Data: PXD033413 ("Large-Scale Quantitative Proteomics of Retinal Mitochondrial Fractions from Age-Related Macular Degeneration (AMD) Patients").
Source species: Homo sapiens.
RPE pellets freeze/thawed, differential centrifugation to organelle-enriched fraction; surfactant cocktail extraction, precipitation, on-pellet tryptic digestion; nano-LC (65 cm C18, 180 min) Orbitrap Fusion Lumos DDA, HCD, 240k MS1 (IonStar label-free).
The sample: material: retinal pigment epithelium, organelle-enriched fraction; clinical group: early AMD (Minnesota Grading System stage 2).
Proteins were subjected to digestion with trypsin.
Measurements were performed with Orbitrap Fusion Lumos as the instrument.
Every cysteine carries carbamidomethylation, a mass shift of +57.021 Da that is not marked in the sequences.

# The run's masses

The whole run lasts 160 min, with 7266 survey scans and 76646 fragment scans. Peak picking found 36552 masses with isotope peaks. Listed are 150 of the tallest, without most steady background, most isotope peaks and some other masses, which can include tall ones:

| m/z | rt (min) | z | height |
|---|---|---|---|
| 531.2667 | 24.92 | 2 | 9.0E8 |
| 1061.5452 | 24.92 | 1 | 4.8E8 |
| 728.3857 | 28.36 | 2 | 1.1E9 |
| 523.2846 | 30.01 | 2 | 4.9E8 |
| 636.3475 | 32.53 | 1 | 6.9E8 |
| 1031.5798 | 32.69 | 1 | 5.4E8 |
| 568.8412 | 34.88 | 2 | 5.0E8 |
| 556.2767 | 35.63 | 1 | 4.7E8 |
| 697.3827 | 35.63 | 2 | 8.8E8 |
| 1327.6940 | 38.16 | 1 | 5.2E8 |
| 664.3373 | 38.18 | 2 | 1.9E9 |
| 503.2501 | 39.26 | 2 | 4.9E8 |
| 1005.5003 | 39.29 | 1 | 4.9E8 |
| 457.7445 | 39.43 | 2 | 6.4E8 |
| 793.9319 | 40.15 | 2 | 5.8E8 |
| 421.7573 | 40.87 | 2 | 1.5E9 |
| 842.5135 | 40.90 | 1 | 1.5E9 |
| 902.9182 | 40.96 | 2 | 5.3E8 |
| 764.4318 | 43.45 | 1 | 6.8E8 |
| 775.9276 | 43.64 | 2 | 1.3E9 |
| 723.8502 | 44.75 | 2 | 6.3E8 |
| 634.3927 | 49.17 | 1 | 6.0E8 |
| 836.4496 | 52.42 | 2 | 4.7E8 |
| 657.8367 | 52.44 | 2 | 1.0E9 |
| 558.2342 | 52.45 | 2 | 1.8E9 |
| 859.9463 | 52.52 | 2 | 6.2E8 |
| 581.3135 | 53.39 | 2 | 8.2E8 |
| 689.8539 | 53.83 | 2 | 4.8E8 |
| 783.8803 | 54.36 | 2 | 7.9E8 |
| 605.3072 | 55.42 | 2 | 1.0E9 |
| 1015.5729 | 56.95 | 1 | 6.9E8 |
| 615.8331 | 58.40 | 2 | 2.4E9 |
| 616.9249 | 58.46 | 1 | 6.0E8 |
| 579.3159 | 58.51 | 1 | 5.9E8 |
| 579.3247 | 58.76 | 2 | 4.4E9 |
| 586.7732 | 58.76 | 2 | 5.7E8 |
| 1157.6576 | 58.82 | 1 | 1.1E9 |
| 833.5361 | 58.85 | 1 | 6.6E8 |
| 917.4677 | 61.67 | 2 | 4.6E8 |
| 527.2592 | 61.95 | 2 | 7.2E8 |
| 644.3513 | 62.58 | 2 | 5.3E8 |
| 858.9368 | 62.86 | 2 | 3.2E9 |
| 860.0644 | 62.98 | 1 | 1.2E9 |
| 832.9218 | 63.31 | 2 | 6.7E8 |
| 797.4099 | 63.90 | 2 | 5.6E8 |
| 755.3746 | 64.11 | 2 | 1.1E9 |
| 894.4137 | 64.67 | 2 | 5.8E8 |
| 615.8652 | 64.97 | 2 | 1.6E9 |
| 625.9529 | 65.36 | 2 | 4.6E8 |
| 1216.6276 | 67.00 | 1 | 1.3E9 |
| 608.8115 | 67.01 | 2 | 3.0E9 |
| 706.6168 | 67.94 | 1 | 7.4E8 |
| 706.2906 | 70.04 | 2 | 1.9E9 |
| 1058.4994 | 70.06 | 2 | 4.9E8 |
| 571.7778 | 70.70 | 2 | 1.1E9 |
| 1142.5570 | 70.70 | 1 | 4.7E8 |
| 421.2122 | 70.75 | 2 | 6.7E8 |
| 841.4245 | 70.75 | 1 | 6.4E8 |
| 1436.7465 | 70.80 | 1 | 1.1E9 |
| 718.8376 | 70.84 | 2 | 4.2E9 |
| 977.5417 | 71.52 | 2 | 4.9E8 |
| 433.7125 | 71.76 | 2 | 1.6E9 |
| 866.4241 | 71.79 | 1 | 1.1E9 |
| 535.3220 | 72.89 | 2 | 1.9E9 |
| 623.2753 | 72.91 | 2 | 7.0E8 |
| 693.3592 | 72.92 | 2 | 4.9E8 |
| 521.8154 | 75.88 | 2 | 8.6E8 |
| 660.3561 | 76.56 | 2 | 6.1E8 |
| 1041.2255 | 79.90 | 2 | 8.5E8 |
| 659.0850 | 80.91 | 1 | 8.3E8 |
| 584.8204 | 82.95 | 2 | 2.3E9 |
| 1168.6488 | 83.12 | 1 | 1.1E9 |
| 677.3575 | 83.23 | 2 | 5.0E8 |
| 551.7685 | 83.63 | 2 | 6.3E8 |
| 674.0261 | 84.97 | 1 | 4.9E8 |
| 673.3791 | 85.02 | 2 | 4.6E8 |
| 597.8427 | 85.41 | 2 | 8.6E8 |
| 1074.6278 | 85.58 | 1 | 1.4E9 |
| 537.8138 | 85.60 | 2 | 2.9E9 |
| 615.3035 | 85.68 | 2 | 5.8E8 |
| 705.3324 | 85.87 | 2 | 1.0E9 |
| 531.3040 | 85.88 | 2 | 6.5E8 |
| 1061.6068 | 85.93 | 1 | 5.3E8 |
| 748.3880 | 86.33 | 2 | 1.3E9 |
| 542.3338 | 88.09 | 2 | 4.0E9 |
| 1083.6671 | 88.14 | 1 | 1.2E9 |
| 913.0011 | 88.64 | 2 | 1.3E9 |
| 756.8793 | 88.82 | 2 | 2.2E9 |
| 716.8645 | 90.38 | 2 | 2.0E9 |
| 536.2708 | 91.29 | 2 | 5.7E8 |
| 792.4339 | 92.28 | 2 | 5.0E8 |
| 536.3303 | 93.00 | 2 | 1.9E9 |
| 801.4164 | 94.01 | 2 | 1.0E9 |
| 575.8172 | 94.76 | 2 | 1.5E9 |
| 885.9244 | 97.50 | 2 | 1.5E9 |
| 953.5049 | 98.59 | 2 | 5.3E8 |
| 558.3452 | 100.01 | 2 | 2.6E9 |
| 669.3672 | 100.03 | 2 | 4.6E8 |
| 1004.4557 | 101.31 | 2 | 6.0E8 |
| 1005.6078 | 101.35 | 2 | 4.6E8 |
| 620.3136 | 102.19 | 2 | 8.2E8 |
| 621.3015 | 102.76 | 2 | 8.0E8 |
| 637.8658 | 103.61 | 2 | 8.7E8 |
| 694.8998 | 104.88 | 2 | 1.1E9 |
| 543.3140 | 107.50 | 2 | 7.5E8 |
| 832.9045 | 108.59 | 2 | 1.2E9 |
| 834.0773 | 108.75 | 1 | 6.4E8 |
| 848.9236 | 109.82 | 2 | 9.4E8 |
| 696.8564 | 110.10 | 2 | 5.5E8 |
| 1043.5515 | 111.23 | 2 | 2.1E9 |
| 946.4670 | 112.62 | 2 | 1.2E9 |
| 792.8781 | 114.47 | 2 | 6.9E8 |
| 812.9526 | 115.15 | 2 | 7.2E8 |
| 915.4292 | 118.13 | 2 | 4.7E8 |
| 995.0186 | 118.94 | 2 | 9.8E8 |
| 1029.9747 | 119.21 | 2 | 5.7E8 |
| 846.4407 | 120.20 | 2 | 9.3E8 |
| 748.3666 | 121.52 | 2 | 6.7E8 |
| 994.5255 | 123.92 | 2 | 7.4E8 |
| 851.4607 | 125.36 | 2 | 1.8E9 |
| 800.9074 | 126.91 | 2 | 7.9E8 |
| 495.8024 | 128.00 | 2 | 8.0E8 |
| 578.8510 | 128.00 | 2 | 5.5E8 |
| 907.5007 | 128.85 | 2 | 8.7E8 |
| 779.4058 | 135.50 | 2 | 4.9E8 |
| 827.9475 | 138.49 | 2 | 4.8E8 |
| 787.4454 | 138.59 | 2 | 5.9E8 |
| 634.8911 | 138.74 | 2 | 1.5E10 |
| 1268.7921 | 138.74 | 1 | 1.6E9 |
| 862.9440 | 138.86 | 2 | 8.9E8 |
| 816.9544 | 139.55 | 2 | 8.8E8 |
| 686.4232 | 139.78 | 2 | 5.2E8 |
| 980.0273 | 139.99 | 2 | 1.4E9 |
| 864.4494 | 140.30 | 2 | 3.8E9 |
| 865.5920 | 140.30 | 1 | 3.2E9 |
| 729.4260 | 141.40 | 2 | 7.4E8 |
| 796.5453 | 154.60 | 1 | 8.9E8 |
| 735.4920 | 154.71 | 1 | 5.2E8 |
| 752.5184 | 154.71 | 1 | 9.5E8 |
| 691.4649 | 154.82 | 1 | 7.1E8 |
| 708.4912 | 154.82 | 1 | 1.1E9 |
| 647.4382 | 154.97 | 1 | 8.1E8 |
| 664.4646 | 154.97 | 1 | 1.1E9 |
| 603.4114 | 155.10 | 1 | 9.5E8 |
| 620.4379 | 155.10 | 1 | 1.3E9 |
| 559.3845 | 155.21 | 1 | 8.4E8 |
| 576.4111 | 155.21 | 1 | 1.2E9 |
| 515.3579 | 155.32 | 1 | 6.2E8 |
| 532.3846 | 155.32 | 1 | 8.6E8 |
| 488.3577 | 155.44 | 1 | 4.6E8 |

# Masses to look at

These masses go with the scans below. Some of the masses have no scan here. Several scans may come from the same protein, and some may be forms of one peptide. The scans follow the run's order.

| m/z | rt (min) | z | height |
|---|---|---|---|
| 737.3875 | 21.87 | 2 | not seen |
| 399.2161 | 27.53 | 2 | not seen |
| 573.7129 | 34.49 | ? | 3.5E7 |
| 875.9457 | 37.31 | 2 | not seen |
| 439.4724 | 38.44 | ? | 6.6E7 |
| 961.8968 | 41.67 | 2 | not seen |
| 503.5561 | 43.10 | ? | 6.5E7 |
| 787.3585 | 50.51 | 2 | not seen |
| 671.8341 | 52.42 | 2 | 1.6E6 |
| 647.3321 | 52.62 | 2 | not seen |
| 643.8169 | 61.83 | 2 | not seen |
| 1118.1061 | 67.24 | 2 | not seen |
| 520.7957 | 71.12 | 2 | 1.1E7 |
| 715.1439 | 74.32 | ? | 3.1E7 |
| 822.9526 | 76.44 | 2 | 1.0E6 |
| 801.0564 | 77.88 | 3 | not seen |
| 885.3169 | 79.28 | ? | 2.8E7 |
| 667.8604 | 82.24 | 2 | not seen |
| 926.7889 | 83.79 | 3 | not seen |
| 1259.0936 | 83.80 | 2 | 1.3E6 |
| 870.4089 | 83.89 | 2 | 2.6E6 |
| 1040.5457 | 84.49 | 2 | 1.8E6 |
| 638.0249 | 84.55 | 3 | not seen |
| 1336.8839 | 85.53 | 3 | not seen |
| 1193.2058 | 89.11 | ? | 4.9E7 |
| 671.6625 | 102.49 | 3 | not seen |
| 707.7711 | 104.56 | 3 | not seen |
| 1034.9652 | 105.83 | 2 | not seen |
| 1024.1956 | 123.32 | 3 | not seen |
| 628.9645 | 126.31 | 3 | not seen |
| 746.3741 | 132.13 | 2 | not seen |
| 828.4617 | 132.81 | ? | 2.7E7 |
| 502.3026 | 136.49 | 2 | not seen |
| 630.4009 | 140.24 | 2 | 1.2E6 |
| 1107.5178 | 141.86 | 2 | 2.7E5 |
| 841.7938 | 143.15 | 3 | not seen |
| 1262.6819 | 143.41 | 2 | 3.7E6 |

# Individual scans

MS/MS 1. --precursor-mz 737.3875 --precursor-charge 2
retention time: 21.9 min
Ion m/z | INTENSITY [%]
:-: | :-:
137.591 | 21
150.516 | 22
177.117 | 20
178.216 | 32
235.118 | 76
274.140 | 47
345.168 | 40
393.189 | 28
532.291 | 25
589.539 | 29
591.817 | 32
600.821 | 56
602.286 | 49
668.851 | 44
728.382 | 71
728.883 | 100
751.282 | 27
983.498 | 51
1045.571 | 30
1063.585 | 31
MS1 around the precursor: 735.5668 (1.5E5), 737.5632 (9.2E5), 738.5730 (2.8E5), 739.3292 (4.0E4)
Assignment: HPQKPAPHAVHPTG
Estimated confidence: probable, 85%
Annotated peaks: b2 at 235.118; y3 at 274.140; b3-H2O at 345.168; y4-H2O at 393.189; b10^2 at 532.291; b11-H2O^2 at 591.817; b11^2 at 600.821; y13^2 at 668.851; precursor-H2O^2 at 728.382; precursor-NH3^2 at 728.883; y10 at 983.498; b10-H2O at 1045.571; b10 at 1063.585

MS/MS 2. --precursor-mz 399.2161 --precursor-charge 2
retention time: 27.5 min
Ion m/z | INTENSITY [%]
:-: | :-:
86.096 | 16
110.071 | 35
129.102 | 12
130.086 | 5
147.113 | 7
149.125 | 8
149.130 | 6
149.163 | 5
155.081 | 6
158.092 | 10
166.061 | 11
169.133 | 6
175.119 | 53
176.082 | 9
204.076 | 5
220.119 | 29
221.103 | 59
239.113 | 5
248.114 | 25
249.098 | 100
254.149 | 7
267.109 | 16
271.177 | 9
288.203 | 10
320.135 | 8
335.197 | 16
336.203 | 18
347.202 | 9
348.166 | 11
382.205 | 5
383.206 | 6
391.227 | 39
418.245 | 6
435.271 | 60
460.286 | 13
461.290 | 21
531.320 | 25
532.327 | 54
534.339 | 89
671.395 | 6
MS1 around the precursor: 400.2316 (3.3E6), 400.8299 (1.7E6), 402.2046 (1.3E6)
Assignment: EHALTAR
Estimated confidence: probable, 90%
Annotated peaks: L/I immonium at 86.096; H immonium at 110.071; y1-NH3 at 158.092; y1 at 175.119; a2 at 239.113; b2-H2O at 249.098; b2 at 267.109; b3-H2O at 320.135; y3 at 347.202; y4 at 460.286; y5 at 531.320

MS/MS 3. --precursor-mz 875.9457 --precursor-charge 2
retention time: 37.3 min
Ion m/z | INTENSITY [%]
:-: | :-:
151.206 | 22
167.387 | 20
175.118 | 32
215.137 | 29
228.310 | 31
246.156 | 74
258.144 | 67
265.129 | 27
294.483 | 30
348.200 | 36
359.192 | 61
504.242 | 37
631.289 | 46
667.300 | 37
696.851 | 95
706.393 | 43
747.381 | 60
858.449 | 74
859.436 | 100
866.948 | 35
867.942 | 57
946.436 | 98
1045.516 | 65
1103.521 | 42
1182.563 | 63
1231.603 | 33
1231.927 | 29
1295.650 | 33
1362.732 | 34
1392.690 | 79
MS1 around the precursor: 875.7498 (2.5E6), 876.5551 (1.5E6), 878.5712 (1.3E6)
Assignment: SGLTPLHVAAHYDNQK
Estimated confidence: confident, 99%
Annotated peaks: int LT at 215.137; b3 at 258.144; int PLH at 348.200; b4 at 359.192; y4 at 504.242; y5 at 667.300; y12^2 at 696.851; b7 at 706.393; y13^2 at 747.381; precursor-H2O^2 at 866.948; y8 at 946.436; y9 at 1045.516; y10 at 1182.563; y11 at 1295.650; y12 at 1392.690

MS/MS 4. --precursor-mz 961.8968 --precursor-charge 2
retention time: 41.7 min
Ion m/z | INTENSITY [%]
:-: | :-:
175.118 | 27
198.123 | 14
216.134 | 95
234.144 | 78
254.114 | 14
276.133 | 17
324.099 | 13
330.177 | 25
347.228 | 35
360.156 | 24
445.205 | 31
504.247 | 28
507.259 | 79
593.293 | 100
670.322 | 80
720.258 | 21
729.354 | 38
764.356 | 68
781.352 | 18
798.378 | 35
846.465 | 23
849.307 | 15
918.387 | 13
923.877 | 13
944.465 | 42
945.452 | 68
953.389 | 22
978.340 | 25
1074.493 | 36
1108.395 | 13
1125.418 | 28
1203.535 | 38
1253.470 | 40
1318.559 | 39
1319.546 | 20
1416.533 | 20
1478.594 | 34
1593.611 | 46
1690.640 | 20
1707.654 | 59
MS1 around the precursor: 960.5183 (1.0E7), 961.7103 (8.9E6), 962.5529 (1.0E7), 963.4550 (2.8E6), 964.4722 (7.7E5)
Assignment: SKNDCDEEFQYCLSK
Estimated confidence: confident, 99%
Annotated peaks: b2-H2O at 198.123; b2 at 216.134; y2 at 234.144; int FQ at 276.133; int YC at 324.099; b3 at 330.177; y3 at 347.228; b4 at 445.205; y4 at 507.259; y5 at 670.322; b6 at 720.258; y6-NH3 at 781.352; y6 at 798.378; b7 at 849.307; y14^2 at 918.387; y7 at 945.452; precursor-NH3^2 at 953.389; b8 at 978.340; y8 at 1074.493; b9-NH3 at 1108.395; b9 at 1125.418; y9 at 1203.535; b10 at 1253.470; y10 at 1318.559; b11 at 1416.533; y11 at 1478.594; y12 at 1593.611; y13-NH3 at 1690.640; y13 at 1707.654

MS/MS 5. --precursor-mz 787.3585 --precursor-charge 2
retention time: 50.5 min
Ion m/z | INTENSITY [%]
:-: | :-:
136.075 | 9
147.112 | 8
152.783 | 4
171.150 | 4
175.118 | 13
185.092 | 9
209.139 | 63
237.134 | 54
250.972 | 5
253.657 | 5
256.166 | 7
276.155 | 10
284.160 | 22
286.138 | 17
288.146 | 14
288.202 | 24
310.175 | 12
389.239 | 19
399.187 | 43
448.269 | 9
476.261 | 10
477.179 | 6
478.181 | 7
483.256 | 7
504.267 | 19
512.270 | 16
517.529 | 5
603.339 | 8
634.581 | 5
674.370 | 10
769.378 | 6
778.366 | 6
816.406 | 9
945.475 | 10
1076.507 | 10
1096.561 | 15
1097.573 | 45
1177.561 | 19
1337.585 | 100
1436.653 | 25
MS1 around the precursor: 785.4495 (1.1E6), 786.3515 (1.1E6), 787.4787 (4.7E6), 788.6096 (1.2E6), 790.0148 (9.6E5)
Assignment: HVCTMETYITYR
Estimated confidence: confident, 99%
Annotated peaks: Y immonium at 136.075; y1 at 175.118; a2 at 209.139; b2 at 237.134; precursor-H2O^2 at 778.366; y7 at 945.475; y8 at 1076.507; y9 at 1177.561; y10 at 1337.585; y11 at 1436.653

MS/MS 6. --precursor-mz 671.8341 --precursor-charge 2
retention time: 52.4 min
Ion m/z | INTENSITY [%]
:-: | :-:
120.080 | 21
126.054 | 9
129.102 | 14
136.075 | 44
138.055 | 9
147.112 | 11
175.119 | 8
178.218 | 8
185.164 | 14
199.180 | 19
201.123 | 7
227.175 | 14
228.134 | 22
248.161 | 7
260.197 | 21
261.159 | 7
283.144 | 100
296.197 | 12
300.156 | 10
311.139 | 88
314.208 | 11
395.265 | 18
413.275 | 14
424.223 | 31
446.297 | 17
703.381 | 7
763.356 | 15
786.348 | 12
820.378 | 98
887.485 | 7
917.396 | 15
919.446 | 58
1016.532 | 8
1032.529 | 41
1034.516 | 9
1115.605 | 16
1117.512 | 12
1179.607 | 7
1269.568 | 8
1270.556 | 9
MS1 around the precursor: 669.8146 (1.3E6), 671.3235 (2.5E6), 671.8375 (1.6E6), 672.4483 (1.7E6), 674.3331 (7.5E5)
Assignment: YFLVGSNNAETK
Estimated confidence: confident, 99%
Annotated peaks: F immonium at 120.080; y1-H2O at 129.102; Y immonium at 136.075; y1 at 147.112; y2 at 248.161; int FL at 261.159; a2 at 283.144; b2 at 311.139; b3 at 424.223; y7 at 763.356; y8 at 820.378; y9 at 919.446; y10 at 1032.529; y11 at 1179.607

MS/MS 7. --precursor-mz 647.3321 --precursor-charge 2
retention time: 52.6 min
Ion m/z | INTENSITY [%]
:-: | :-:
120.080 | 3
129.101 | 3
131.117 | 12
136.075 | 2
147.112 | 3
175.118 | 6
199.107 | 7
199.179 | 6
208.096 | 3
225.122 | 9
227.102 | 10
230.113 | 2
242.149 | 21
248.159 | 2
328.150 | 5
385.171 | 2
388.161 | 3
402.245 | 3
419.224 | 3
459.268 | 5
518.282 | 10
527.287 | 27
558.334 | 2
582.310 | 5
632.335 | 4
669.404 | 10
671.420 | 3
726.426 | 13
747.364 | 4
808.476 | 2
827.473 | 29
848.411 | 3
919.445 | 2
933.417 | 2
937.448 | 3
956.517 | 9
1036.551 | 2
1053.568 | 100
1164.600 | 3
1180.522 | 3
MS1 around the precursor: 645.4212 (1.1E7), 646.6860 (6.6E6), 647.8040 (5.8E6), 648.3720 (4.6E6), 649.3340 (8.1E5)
Assignment: TQAHYGGAFLTK
Estimated confidence: possible, 50%
Annotated peaks: F immonium at 120.080; y1-H2O at 129.101; Y immonium at 136.075; y1 at 147.112; b2 at 230.113; y2 at 248.159; b8-NH3^2 at 385.171; b9 at 933.417

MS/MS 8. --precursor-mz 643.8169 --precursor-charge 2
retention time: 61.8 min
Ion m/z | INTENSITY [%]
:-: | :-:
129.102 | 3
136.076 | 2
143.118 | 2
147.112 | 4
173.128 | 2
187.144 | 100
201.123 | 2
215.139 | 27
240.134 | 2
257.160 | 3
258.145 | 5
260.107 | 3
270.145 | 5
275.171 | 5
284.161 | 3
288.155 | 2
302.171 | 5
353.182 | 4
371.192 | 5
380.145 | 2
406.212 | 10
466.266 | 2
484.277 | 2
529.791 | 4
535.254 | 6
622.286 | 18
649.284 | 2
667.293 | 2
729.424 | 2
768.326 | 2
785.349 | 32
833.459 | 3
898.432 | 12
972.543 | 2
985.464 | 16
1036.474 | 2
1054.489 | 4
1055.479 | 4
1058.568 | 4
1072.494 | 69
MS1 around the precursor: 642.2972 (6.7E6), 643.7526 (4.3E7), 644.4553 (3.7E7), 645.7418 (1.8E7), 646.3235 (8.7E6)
Assignment: TLSSLYSEMQK
Estimated confidence: confident, 99%
Annotated peaks: y1-H2O at 129.102; Y immonium at 136.076; y1 at 147.112; int LS-CO at 173.128; a2 at 187.144; int LS at 201.123; b2 at 215.139; y2-H2O at 257.160; y2-NH3 at 258.145; int MQ at 260.107; int LSS-H2O at 270.145; y2 at 275.171; b3-H2O at 284.161; int LSS at 288.155; b3 at 302.171; b4-H2O at 371.192; int YSE at 380.145; y3 at 406.212; b5-H2O at 484.277; y4 at 535.254; y5 at 622.286; y6-NH3 at 768.326; y6 at 785.349; y7 at 898.432; y8 at 985.464; y9-H2O at 1054.489; y9-NH3 at 1055.479; y9 at 1072.494

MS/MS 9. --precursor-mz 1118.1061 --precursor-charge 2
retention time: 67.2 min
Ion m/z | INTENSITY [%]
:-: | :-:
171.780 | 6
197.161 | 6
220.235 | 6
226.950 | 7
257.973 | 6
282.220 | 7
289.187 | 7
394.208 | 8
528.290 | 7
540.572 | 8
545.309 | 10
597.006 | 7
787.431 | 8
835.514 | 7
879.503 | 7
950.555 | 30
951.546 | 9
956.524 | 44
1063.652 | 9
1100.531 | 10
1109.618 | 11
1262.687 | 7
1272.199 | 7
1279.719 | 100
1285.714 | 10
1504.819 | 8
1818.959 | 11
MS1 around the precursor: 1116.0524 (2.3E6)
Assignment: RLHTTLLDITDPQSVQQAAK
Estimated confidence: probable, 90%
Annotated peaks: y3 at 289.187; y5-NH3 at 528.290; y5 at 545.309; b14-H2O^2 at 787.431; b7 at 835.514; b8 at 950.555; y9 at 956.524; b9 at 1063.652; precursor-NH3^2 at 1109.618; b11-NH3 at 1262.687; b11 at 1279.719; b13 at 1504.819; b16 at 1818.959

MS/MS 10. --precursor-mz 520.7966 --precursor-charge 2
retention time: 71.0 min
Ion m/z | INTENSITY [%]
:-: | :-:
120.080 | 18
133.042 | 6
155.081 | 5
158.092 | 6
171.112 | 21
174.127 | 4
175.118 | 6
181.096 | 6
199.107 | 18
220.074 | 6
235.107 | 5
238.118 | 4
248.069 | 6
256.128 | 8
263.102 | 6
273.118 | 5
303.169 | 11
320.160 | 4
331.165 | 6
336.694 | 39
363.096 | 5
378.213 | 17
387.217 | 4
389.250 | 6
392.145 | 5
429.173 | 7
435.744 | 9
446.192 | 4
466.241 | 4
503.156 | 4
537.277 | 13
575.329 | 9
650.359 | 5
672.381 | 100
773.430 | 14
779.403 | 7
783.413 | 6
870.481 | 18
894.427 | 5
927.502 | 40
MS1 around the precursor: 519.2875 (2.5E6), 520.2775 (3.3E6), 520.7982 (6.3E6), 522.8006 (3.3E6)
Assignment: IGPTPWLTR
Estimated confidence: confident, 99%
Annotated peaks: int GP at 155.081; y1-NH3 at 158.092; b2 at 171.112; y1 at 175.118; int PT-H2O at 181.096; int PT at 199.107; int GPT-H2O at 238.118; int GPT at 256.128; y5^2 at 336.694; y6-H2O^2 at 378.213; y6^2 at 387.217; y3 at 389.250; y7^2 at 435.744; y4 at 575.329; y5 at 672.381; y6 at 773.430; y7 at 870.481; y8 at 927.502

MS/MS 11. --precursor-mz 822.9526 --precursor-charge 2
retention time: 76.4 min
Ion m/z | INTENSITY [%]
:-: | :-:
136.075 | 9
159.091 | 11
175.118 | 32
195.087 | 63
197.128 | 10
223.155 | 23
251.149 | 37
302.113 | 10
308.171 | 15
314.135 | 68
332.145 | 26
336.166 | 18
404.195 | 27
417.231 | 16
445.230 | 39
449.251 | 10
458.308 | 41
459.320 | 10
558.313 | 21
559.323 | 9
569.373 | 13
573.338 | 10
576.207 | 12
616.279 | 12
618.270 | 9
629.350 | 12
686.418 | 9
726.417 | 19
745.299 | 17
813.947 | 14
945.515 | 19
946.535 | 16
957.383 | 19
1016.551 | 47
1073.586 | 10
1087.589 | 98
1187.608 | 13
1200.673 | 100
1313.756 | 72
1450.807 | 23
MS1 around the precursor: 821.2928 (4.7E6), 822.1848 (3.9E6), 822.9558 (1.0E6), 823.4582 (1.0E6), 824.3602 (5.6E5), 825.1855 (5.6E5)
Assignment: HGHLIAAQMLDVAIR
Estimated confidence: confident, 99%
Annotated peaks: y1 at 175.118; b2 at 195.087; int HL-CO at 223.155; int HL at 251.149; int GHL at 308.171; b3-H2O at 314.135; b3 at 332.145; a4 at 417.231; b4 at 445.230; y4 at 458.308; b5 at 558.313; y5 at 573.338; b6 at 629.350; y6 at 686.418; precursor-H2O^2 at 813.947; y8 at 945.515; y9 at 1016.551; y10 at 1087.589; y11 at 1200.673; y12 at 1313.756; y13 at 1450.807

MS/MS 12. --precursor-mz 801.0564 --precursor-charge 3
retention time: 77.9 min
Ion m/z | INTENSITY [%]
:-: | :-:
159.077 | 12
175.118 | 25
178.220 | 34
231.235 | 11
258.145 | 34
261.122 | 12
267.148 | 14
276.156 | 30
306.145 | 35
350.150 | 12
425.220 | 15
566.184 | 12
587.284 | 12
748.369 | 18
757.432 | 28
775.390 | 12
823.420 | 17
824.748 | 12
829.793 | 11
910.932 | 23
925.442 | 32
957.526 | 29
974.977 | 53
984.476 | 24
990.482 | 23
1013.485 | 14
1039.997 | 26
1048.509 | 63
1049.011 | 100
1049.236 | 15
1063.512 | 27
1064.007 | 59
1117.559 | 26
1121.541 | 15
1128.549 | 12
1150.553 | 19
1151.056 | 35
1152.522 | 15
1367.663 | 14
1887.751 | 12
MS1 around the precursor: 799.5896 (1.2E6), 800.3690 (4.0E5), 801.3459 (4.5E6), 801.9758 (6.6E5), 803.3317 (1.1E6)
Assignment: TGFFVNRPDSYCSILRPDEK
Estimated confidence: confident, 99%
Annotated peaks: b2 at 159.077; y2-H2O at 258.145; y2 at 276.156; b3 at 306.145; y18^3 at 748.369; y6 at 757.432; y15^2 at 925.442; y8 at 957.526; y16^2 at 974.977; y17-NH3^2 at 1039.997; y17^2 at 1048.509; y17^2 iso1 at 1049.011; b18^2 at 1063.512; b18^2 iso1 at 1064.007; y9 at 1117.559; b10 at 1121.541; y19^2 at 1150.553; y19^2 iso1 at 1151.056; y11 at 1367.663

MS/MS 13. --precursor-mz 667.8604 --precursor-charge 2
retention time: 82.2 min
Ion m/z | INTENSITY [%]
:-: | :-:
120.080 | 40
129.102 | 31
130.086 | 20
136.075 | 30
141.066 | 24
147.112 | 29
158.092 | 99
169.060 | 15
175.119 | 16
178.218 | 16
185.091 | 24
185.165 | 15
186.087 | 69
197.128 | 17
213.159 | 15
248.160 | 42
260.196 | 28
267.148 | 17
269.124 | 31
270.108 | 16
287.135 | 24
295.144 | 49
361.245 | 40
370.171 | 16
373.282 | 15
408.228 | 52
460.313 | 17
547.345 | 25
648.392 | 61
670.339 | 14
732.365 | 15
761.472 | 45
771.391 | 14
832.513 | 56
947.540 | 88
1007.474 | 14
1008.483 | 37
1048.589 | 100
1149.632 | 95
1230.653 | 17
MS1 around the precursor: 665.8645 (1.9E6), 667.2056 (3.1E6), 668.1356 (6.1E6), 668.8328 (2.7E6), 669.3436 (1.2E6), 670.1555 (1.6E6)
Assignment: NATTDALTSVLTK
Estimated confidence: confident, 99%
Annotated peaks: y1-H2O at 129.102; y1-NH3 at 130.086; y1 at 147.112; a2 at 158.092; b2-NH3 at 169.060; int VL-CO at 185.165; b2 at 186.087; int VL at 213.159; y2 at 248.160; b3-H2O at 269.124; b3-NH3 at 270.108; b3 at 287.135; y3 at 361.245; b4-H2O at 370.171; y4 at 460.313; y5 at 547.345; y6 at 648.392; y7 at 761.472; y8 at 832.513; y9 at 947.540; y10 at 1048.589; y11 at 1149.632

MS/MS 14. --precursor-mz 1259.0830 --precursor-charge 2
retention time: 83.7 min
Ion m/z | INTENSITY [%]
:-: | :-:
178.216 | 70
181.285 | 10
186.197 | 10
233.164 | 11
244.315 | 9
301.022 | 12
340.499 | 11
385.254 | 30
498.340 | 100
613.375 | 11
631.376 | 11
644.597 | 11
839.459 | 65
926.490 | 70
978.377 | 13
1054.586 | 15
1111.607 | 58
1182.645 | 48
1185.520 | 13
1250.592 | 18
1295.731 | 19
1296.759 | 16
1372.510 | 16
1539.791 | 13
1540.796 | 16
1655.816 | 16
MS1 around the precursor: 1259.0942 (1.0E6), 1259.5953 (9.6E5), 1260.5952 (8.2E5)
Assignment: FLQDDEDDDELAGKSPEDLPLR
Estimated confidence: probable, 90%
Annotated peaks: a2 at 233.164; y3 at 385.254; y4 at 498.340; y7 at 839.459; y8 at 926.490; y9 at 1054.586; y10 at 1111.607; y11 at 1182.645; y12 at 1295.731; y14 at 1539.791; y14 iso1 at 1540.796

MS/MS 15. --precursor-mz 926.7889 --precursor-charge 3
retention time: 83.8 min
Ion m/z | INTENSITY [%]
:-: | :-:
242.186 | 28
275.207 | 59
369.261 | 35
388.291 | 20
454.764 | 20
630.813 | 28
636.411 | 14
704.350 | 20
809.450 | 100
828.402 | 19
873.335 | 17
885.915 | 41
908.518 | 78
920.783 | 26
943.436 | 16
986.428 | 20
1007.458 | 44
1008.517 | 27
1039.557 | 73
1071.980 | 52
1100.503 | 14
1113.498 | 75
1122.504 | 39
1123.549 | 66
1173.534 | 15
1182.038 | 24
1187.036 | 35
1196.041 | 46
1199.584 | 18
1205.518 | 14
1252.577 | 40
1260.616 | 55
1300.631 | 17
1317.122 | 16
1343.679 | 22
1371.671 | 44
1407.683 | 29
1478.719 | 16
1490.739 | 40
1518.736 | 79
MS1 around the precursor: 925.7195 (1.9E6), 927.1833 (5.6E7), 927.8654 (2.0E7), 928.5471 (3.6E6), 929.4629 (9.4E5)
Assignment: LVRPEVDVMCTAFHDNEETFLKK
Estimated confidence: confident, 99%
Annotated peaks: int LK at 242.186; y2 at 275.207; b3 at 369.261; y3 at 388.291; b8^2 at 454.764; y10^2 at 630.813; y5 at 636.411; y11^2 at 704.350; b7 at 809.450; b14^2 at 828.402; b15^2 at 885.915; b8 at 908.518; precursor-H2O^3 at 920.783; b17^2 at 1007.458; b9 at 1039.557; b18^2 at 1071.980; b19-H2O^2 at 1113.498; b19^2 at 1122.504; y9 at 1123.549; b20-H2O^2 at 1187.036; b20^2 at 1196.041; b10 at 1199.584; b21^2 at 1252.577; y10 at 1260.616; b11 at 1300.631; a12 at 1343.679; b12 at 1371.671; y11 at 1407.683; y12 at 1478.719; a13 at 1490.739; b13 at 1518.736

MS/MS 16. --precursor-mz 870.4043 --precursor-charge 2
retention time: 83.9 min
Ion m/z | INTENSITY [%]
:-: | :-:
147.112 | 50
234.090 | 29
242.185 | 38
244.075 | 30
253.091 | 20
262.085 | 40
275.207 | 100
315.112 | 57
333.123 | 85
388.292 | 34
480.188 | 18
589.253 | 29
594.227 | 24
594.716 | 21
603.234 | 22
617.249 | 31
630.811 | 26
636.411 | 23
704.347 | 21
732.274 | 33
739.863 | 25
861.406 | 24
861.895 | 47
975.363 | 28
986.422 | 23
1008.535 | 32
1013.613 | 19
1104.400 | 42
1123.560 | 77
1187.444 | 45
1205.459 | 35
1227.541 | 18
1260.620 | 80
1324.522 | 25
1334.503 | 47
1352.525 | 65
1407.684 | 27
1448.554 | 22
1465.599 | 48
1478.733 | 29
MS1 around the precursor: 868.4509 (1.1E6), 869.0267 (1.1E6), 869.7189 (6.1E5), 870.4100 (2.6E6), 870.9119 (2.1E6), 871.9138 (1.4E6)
Relative to scan 15, the neutral mass is about 1038.55 Da lighter. Shared peaks include that scan's y3, y5, y9, y10, y10^2, y11, y11^2 and y12. Moved by the same mass, divided by the ion's charge: scan 15's b11 to 262.085 (b2 here), b12 to 333.123 (b3 here), b13 to 480.188 (b4 here), b19^2 to 603.234 (b10^2 here).
Assignment: CTAFHDNEETFLKK
Estimated confidence: confident, 99%
Annotated peaks: y1 at 147.112; a2 at 234.090; int LK at 242.185; b2-H2O at 244.075; int HD at 253.091; b2 at 262.085; y2 at 275.207; b3-H2O at 315.112; b3 at 333.123; y3 at 388.292; b4 at 480.188; a5 at 589.253; b10-H2O^2 at 594.227; b10-NH3^2 at 594.716; b10^2 at 603.234; b5 at 617.249; y10^2 at 630.811; y5 at 636.411; y11^2 at 704.347; b6 at 732.274; y12^2 at 739.863; precursor-H2O^2 at 861.406; precursor-NH3^2 at 861.895; b8 at 975.363; y8 at 1008.535; b9 at 1104.400; y9 at 1123.560; b10-H2O at 1187.444; b10 at 1205.459; y10 at 1260.620; a11 at 1324.522; b11-H2O at 1334.503; b11 at 1352.525; y11 at 1407.684; b12-NH3 at 1448.554; b12 at 1465.599; y12 at 1478.733

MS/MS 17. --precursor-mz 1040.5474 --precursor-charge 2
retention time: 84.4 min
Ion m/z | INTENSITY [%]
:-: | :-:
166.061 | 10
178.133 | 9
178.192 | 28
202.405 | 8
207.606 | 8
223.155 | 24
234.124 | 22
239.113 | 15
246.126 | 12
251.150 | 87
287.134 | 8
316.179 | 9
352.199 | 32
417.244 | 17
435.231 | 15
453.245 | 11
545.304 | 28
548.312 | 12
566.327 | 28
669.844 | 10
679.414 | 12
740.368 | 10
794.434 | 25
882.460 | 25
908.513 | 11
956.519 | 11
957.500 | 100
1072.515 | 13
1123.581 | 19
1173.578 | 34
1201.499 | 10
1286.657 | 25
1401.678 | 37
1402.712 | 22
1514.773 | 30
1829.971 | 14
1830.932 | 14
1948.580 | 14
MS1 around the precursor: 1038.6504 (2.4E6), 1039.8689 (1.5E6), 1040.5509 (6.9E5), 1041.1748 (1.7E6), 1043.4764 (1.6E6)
Assignment: LHTTLLDITDPQ[Deamidated]SVQQAAK
Estimated confidence: probable, 90%
Alternatives: LHTTLLDITDPQSVQ[Deamidated]QAAK, unlikely, 5%
Same sequence; the site is what is uncertain.
Annotated peaks (best match): a2 at 223.155; int HT at 239.113; b2 at 251.150; b3 at 352.199; y4 at 417.244; b4-H2O at 435.231; b4 at 453.245; y5 at 545.304; b5-H2O at 548.312; b5 at 566.327; b6 at 679.414; b7 at 794.434; y9 at 957.500; y10 at 1072.515; b10 at 1123.581; y11 at 1173.578; y12 at 1286.657; y13 at 1401.678; y14 at 1514.773; y17 at 1829.971

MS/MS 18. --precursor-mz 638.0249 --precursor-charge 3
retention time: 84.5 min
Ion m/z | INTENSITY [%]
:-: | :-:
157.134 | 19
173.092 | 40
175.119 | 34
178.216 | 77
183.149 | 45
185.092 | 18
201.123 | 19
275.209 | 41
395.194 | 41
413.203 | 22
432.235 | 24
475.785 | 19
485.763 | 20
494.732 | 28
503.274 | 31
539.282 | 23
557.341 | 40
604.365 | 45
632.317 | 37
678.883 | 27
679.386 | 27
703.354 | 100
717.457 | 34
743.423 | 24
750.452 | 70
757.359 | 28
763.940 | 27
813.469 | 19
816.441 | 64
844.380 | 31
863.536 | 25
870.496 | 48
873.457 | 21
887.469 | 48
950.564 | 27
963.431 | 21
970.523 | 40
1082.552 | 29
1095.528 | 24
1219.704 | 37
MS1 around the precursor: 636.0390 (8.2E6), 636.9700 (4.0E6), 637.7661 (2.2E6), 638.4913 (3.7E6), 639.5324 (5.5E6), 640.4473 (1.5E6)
Assignment: TANVVAHGFANLLTLDKK
Estimated confidence: confident, 99%
Annotated peaks: b2 at 173.092; y2 at 275.209; b6-NH3 at 539.282; y5 at 604.365; y12^2 at 678.883; y12^2 iso1 at 679.386; y6 at 717.457; y14^2 at 763.940; y15^2 at 813.469; y16^2 at 870.496; b11 at 1082.552; y11 at 1219.704

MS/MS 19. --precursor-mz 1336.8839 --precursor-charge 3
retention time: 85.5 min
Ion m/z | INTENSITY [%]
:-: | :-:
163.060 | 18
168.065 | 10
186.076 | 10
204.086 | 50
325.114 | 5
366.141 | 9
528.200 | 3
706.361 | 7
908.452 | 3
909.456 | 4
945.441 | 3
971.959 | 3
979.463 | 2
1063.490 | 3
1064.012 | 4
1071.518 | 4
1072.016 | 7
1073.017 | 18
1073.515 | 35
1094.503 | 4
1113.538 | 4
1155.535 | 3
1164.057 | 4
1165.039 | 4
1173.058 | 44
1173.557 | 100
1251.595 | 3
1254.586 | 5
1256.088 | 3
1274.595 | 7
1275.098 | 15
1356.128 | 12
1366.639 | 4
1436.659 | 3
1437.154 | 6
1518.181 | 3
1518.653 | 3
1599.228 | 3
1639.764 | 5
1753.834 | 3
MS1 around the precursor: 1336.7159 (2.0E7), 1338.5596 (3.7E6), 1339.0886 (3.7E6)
Assignment: unassigned

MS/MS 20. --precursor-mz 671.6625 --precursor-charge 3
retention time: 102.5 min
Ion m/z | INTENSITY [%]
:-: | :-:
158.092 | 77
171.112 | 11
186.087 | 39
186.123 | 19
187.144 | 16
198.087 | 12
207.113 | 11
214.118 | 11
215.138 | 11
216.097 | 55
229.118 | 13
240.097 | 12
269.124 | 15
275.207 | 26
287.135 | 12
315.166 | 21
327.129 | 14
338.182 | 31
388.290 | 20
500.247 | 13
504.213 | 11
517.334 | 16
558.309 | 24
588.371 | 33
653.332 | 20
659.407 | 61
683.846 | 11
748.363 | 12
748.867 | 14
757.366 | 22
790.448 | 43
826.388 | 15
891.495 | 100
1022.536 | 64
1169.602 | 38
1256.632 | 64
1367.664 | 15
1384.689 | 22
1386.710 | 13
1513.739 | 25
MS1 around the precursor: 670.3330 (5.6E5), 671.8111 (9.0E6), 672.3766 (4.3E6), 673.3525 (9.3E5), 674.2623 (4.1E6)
Assignment: NATNVEQSFMTMAAEIKK
Estimated confidence: confident, 99%
Annotated peaks: a2 at 158.092; b2 at 186.087; int NV-CO at 186.123; int TN-H2O at 198.087; int NV at 214.118; int TN at 216.097; int VE at 229.118; b3-H2O at 269.124; y2 at 275.207; b3 at 287.135; int TNV at 315.166; y3 at 388.290; b5 at 500.247; y4 at 517.334; y5 at 588.371; y6 at 659.407; y12-H2O^2 at 683.846; y13-H2O^2 at 748.363; y13-NH3^2 at 748.867; y13^2 at 757.366; y7 at 790.448; y8 at 891.495; y9 at 1022.536; y10 at 1169.602; y11 at 1256.632; y12-NH3 at 1367.664; y12 at 1384.689; y13 at 1513.739

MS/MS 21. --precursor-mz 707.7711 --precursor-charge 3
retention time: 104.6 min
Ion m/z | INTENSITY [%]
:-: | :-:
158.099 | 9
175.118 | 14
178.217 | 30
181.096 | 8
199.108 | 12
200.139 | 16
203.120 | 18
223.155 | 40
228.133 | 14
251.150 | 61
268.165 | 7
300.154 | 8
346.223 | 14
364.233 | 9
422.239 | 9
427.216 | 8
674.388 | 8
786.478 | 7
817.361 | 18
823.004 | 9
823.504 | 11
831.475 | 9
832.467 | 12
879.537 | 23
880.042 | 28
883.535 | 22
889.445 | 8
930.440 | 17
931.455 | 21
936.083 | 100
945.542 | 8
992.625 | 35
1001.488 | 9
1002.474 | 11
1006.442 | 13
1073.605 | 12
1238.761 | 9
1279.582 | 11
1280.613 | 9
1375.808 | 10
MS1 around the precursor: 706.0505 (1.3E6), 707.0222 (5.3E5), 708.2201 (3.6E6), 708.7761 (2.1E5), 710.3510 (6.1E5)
Assignment: HLLLLRPPGAVAPQLLVASR
Estimated confidence: probable, 90%
Annotated peaks: y1 at 175.118; a2 at 223.155; int GAV at 228.133; b2 at 251.150; int VAP at 268.165; b3-H2O at 346.223; b3 at 364.233; int PPGAV at 422.239; y7 at 786.478; y16^2 at 823.004; y16^2 iso1 at 823.504; y17^2 at 879.537; y17^2 iso1 at 880.042; y8 at 883.535; y18^2 at 936.083; y19^2 at 992.625; b12 at 1238.761; y14 at 1375.808

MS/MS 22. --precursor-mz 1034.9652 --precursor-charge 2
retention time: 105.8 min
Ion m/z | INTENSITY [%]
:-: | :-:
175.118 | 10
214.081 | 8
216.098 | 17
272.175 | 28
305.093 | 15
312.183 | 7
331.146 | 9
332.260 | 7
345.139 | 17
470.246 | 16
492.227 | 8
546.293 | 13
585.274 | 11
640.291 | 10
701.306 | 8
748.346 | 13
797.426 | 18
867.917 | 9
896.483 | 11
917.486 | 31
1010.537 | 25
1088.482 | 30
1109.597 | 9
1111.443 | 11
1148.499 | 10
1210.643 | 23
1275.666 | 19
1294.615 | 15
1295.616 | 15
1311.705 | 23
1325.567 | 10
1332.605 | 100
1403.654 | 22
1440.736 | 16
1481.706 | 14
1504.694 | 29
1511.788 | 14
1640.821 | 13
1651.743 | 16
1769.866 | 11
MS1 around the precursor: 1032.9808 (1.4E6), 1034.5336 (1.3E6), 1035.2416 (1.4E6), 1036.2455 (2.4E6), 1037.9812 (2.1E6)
Assignment: SCGLFTAPFPQDSDELER
Estimated confidence: confident, 99%
Annotated peaks: y1 at 175.118; b3 at 305.093; y4 at 546.293; y6 at 748.346; y9 at 1088.482; y11 at 1332.605; y12 at 1403.654; y13 at 1504.694; y14 at 1651.743
Probable second peptide in the scan: WIQEAETTVNVLVDASHR (2+, m/z 1034.53): y4 at 470.246; y5 at 585.274; y7 at 797.426; y9 at 1010.537; y12 at 1311.705; y13 at 1440.736; y14 at 1511.788; y15 at 1640.821

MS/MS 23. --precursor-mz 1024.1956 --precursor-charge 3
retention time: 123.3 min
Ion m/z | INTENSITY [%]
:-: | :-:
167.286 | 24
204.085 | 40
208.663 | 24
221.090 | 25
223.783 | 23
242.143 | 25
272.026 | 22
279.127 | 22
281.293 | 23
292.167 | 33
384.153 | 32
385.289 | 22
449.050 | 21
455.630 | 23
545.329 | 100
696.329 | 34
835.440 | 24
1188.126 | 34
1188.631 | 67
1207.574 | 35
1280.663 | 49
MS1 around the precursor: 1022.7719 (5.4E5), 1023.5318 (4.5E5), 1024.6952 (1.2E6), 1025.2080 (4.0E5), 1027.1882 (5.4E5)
Assignment: YGYKPSPPNGCGSPLFGVHLNIGIPSLTK
Estimated confidence: possible, 60%
Annotated peaks: b2 at 221.090; b3 at 384.153; y5 at 545.329; b6 at 696.329; y23^2 at 1188.126; y23^2 iso1 at 1188.631

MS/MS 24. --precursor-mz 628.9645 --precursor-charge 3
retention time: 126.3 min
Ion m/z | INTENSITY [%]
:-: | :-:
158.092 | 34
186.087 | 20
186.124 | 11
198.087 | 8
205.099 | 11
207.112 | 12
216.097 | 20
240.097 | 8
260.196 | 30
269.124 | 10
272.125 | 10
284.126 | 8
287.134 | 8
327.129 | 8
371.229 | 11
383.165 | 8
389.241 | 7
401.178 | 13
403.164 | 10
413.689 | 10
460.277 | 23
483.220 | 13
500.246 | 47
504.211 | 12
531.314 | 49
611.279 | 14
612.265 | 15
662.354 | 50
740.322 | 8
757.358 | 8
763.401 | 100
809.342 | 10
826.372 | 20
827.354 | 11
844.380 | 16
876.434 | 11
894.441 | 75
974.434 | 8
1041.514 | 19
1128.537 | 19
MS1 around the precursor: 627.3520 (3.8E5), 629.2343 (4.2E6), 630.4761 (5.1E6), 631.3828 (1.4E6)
Compared with scan 20, the neutral mass is about 128.09 Da lighter. Recurring here: scan 20's b2, b3 and b5. Shifted by that mass: scan 20's y3 to 260.196 (y2 here), y4 to 389.241 (y3 here), y5 to 460.277 (y4 here), y6 to 531.314 (y5 here), y7 to 662.354 (y6 here).
Assignment: NATNVEQSFMTMAAEIK
Estimated confidence: confident, 99%
Annotated peaks: a2 at 158.092; b2 at 186.087; int TN-H2O at 198.087; int TN at 216.097; y2 at 260.196; b3-H2O at 269.124; int AAE at 272.125; b3 at 287.134; y3-H2O at 371.229; b4-H2O at 383.165; y3 at 389.241; b4 at 401.178; int MAAE at 403.164; y4 at 460.277; b5-NH3 at 483.220; b5 at 500.246; y5 at 531.314; b6-H2O at 611.279; b6-NH3 at 612.265; y6 at 662.354; b7-NH3 at 740.322; y7 at 763.401; b8-H2O at 826.372; b8-NH3 at 827.354; b8 at 844.380; y8-H2O at 876.434; y8 at 894.441; y9 at 1041.514; y10 at 1128.537

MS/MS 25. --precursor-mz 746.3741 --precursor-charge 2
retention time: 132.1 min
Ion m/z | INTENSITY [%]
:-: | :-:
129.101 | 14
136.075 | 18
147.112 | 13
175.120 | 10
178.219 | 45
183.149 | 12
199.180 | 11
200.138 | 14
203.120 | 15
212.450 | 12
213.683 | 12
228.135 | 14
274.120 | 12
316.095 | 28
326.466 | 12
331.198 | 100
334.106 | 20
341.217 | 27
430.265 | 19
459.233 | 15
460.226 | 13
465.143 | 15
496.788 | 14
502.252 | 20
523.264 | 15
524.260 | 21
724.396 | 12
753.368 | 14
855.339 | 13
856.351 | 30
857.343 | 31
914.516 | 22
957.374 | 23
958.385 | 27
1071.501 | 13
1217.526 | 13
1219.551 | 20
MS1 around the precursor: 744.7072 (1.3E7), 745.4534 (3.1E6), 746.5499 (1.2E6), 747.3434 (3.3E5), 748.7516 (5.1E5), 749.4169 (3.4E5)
Assignment: DSMMIEELLVPSK
Estimated confidence: confident, 99%
Annotated peaks: y1-H2O at 129.101; y1 at 147.112; b3-H2O at 316.095; y3 at 331.198; b3 at 334.106; y4 at 430.265; b4 at 465.143; y8 at 914.516

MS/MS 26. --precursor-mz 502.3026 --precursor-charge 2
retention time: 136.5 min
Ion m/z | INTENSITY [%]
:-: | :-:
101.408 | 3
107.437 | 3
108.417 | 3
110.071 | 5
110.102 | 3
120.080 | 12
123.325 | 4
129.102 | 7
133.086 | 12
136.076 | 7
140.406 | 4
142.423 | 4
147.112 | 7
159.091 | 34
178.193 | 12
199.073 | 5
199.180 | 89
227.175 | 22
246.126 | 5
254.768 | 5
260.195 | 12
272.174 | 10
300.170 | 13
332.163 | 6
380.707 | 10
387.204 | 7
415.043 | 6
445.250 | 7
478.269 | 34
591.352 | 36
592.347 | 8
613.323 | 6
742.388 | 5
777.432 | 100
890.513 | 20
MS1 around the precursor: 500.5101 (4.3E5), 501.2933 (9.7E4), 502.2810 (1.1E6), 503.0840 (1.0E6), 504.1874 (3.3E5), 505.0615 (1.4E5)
Assignment: LLWLSMLK
Estimated confidence: confident, 99%
Annotated peaks: y1-H2O at 129.102; y1 at 147.112; W immonium at 159.091; a2 at 199.180; b2 at 227.175; y2 at 260.195; int LW-CO at 272.174; int LW at 300.170; int LSM at 332.163; y6-NH3^2 at 380.707; int WLS at 387.204; int LSML at 445.250; y4 at 478.269; y5 at 591.352; y6 at 777.432; y7 at 890.513

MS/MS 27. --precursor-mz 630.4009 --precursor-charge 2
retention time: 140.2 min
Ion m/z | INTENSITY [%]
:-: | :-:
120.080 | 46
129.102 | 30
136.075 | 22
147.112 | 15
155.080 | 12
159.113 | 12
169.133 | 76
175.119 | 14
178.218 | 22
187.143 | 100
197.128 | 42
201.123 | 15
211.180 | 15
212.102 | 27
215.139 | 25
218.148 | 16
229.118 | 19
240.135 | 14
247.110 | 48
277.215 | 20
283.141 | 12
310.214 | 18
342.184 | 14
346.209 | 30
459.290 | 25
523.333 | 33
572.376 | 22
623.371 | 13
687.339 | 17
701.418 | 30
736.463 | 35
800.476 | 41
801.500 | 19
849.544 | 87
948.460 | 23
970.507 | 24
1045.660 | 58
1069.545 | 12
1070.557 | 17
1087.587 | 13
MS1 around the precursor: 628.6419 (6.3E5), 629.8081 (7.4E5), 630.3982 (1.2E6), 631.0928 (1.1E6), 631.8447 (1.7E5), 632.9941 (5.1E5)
Assignment: TLPVLLLYSIK
Estimated confidence: confident, 99%
Annotated peaks: y1-H2O at 129.102; Y immonium at 136.075; y1 at 147.112; a2 at 187.143; b2-H2O at 197.128; b2 at 215.139; y9^2 at 523.333; y5 at 623.371; y6 at 736.463; y7 at 849.544; y9 at 1045.660

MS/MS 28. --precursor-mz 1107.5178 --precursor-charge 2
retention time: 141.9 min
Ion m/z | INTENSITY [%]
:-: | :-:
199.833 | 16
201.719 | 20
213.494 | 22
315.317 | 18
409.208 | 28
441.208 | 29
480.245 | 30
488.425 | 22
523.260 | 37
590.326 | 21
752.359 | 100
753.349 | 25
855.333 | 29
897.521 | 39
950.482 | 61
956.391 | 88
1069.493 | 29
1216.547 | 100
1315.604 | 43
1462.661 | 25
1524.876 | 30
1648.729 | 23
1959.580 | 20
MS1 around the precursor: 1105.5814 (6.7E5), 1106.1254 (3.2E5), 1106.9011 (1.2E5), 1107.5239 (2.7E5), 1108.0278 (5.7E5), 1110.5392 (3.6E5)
Assignment: [Gln->pyro-Glu]-QSLPASNAFVFITGCDSGFGR
Estimated confidence: probable, 90%
Annotated peaks: b4 at 409.208; int PASNA at 441.208; b5 at 480.245; y5 at 523.260; b8 at 752.359; y8 at 855.333; y9 at 956.391; y10 at 1069.493; y11 at 1216.547; y12 at 1315.604; y13 at 1462.661

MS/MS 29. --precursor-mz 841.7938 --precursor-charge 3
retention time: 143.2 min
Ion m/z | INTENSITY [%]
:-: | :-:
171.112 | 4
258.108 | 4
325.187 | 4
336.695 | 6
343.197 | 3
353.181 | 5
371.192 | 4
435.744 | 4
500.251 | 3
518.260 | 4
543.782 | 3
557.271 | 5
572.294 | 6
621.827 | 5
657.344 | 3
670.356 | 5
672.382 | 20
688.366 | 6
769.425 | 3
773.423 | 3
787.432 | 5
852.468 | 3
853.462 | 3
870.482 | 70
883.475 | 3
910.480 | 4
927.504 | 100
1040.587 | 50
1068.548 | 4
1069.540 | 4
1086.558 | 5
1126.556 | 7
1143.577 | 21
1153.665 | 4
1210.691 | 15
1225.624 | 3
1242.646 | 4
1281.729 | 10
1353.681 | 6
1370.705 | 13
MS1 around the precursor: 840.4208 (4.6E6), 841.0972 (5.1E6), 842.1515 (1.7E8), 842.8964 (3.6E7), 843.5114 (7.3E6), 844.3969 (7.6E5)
Compared with scan 10, the neutral mass is about 1482.78 Da heavier. Recurring here: scan 10's y5, y5^2, y6, y7, y7^2 and y8.
Assignment: EAGLFGLVNNAGVAGIIGPTPWLTR
Estimated confidence: confident, 99%
Annotated peaks: int GL at 171.112; b3 at 258.108; y5^2 at 336.695; a4 at 343.197; b4-H2O at 353.181; b4 at 371.192; y7^2 at 435.744; b5-H2O at 500.251; b5 at 518.260; b6-H2O at 557.271; b7-H2O at 670.356; y5 at 672.382; b7 at 688.366; b8-H2O at 769.425; y6 at 773.423; b8 at 787.432; y7-H2O at 852.468; y7-NH3 at 853.462; y7 at 870.482; y8-NH3 at 910.480; y8 at 927.504; y9 at 1040.587; b11-H2O at 1068.548; b11-NH3 at 1069.540; b11 at 1086.558; b12-NH3 at 1126.556; b12 at 1143.577; y10 at 1153.665; y11 at 1210.691; b13-NH3 at 1225.624; b13 at 1242.646; y12 at 1281.729; b15-NH3 at 1353.681; b15 at 1370.705

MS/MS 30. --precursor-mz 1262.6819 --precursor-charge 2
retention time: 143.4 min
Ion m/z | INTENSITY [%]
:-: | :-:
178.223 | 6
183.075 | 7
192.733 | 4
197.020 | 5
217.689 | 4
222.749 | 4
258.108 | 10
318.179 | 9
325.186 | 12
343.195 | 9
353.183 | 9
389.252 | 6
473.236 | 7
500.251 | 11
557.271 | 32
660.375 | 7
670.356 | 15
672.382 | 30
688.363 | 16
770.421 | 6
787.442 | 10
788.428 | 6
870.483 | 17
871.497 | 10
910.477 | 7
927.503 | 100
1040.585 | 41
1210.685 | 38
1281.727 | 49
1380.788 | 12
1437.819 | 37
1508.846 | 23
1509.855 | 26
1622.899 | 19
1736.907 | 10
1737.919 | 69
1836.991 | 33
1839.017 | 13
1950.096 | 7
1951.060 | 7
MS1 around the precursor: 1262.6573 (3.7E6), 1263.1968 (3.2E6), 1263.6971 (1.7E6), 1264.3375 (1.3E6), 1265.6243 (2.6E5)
Relative to scan 29, this peptide measures about 0.99 Da heavier. Shared peaks include that scan's b3, b7, y5, y7, y8, y9, y11 and y12.
Assignment: EAGLFGLVN[Deamidated]NAGVAGIIGPTPWLTR
Estimated confidence: confident, 98%
Annotated peaks: b2-H2O at 183.075; b3 at 258.108; int GLF at 318.179; b4-H2O at 353.183; y3 at 389.252; b5-H2O at 500.251; b6-H2O at 557.271; a7 at 660.375; b7-H2O at 670.356; y5 at 672.382; b7 at 688.363; y7 at 870.483; y8-NH3 at 910.477; y8 at 927.503; y9 at 1040.585; y11 at 1210.685; y12 at 1281.727; y13 at 1380.788; y14 at 1437.819; y15 at 1508.846; y15 iso1 at 1509.855; y16 at 1622.899; y17 at 1737.919; y18 at 1836.991; y19 at 1950.096

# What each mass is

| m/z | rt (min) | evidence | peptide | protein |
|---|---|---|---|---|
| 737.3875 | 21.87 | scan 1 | HPQKPAPHAVHPTG | SLC66A2 |
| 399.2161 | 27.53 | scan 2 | EHALTAR | RDH5 |
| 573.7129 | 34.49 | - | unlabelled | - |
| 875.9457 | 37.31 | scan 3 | SGLTPLHVAAHYDNQK | ANK3 |
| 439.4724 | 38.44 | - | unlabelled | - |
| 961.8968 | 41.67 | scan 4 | SKNDCDEEFQYCLSK | PLA2G12A |
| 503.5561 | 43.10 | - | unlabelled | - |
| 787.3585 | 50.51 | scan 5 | HVCTMETYITYR | SNX30 |
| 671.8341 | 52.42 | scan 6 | YFLVGSNNAETK | FIG4 |
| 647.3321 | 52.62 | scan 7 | TQAHYGGAFLTK (uncertain) | RDH5, if the peptide is right |
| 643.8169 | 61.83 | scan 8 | TLSSLYSEMQK | OSTM1 |
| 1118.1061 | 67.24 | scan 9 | RLHTTLLDITDPQSVQQAAK | RDH5 |
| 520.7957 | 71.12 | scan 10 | IGPTPWLTR | RDH5 |
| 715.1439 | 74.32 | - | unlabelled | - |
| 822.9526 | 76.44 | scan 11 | HGHLIAAQMLDVAIR | AP3D1 |
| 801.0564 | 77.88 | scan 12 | TGFFVNRPDSYCSILRPDEK | FIG4 |
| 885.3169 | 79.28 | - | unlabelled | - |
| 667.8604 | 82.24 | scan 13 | NATTDALTSVLTK | ANK3 |
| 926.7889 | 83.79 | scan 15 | LVRPEVDVMCTAFHDNEETFLKK | ALB |
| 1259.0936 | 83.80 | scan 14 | FLQDDEDDDELAGKSPEDLPLR | WFS1 |
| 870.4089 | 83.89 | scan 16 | CTAFHDNEETFLKK | ALB |
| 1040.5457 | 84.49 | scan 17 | LHTTLLDITDPQ[Deamidated]SVQQAAK (site uncertain) | RDH5 |
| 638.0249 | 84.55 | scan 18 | TANVVAHGFANLLTLDKK | CNGB3 |
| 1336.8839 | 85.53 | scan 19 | unlabelled | - |
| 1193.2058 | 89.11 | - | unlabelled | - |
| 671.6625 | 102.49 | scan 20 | NATNVEQSFMTMAAEIKK | RAB1A |
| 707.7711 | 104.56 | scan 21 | HLLLLRPPGAVAPQLLVASR | HPS6 |
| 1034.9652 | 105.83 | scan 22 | SCGLFTAPFPQDSDELER | HECTD1 |
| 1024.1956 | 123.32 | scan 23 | YGYKPSPPNGCGSPLFGVHLNIGIPSLTK (uncertain) | PLA2G12A, if the peptide is right |
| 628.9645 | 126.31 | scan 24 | NATNVEQSFMTMAAEIK | RAB1A |
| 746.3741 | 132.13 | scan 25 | DSMMIEELLVPSK | ANK3 |
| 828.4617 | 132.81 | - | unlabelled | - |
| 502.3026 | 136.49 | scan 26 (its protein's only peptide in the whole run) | LLWLSMLK | SLC45A4 (rests on one peptide) |
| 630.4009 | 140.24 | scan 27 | TLPVLLLYSIK | BIRC6 |
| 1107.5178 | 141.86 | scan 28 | [Gln->pyro-Glu]-QSLPASNAFVFITGCDSGFGR | RDH5 |
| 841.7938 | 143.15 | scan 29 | EAGLFGLVNNAGVAGIIGPTPWLTR | RDH5 |
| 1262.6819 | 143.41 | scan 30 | EAGLFGLVN[Deamidated]NAGVAGIIGPTPWLTR | RDH5 |

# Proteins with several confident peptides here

- Scans 2, 9, 10, 17, 28, 29 and 30: 6 peptides of Retinol dehydrogenase 5 (RDH5, Q92781). These scans cover residues 22-42, 75-94, 102-126 and 269-275 of its 318 residues. Scan 7 may belong here too.
- Scans 3, 13 and 25: 3 peptides of Ankyrin-3 (ANK3, Q12955). These scans cover residues 597-612, 933-945 and 4148-4160 of its 4377 residues.
- Scans 6 and 12: 2 peptides of Polyphosphoinositide phosphatase (FIG4, Q92562). These scans cover residues 24-35 and 444-463 of its 907 residues.
- Scans 15 and 16: 2 peptides of Albumin (ALB, P02768). These scans cover residues 139-161 of its 609 residues.
- Scans 20 and 24: 2 peptides of Ras-related protein Rab-1A (RAB1A, P62820). These scans cover residues 157-174 of its 205 residues.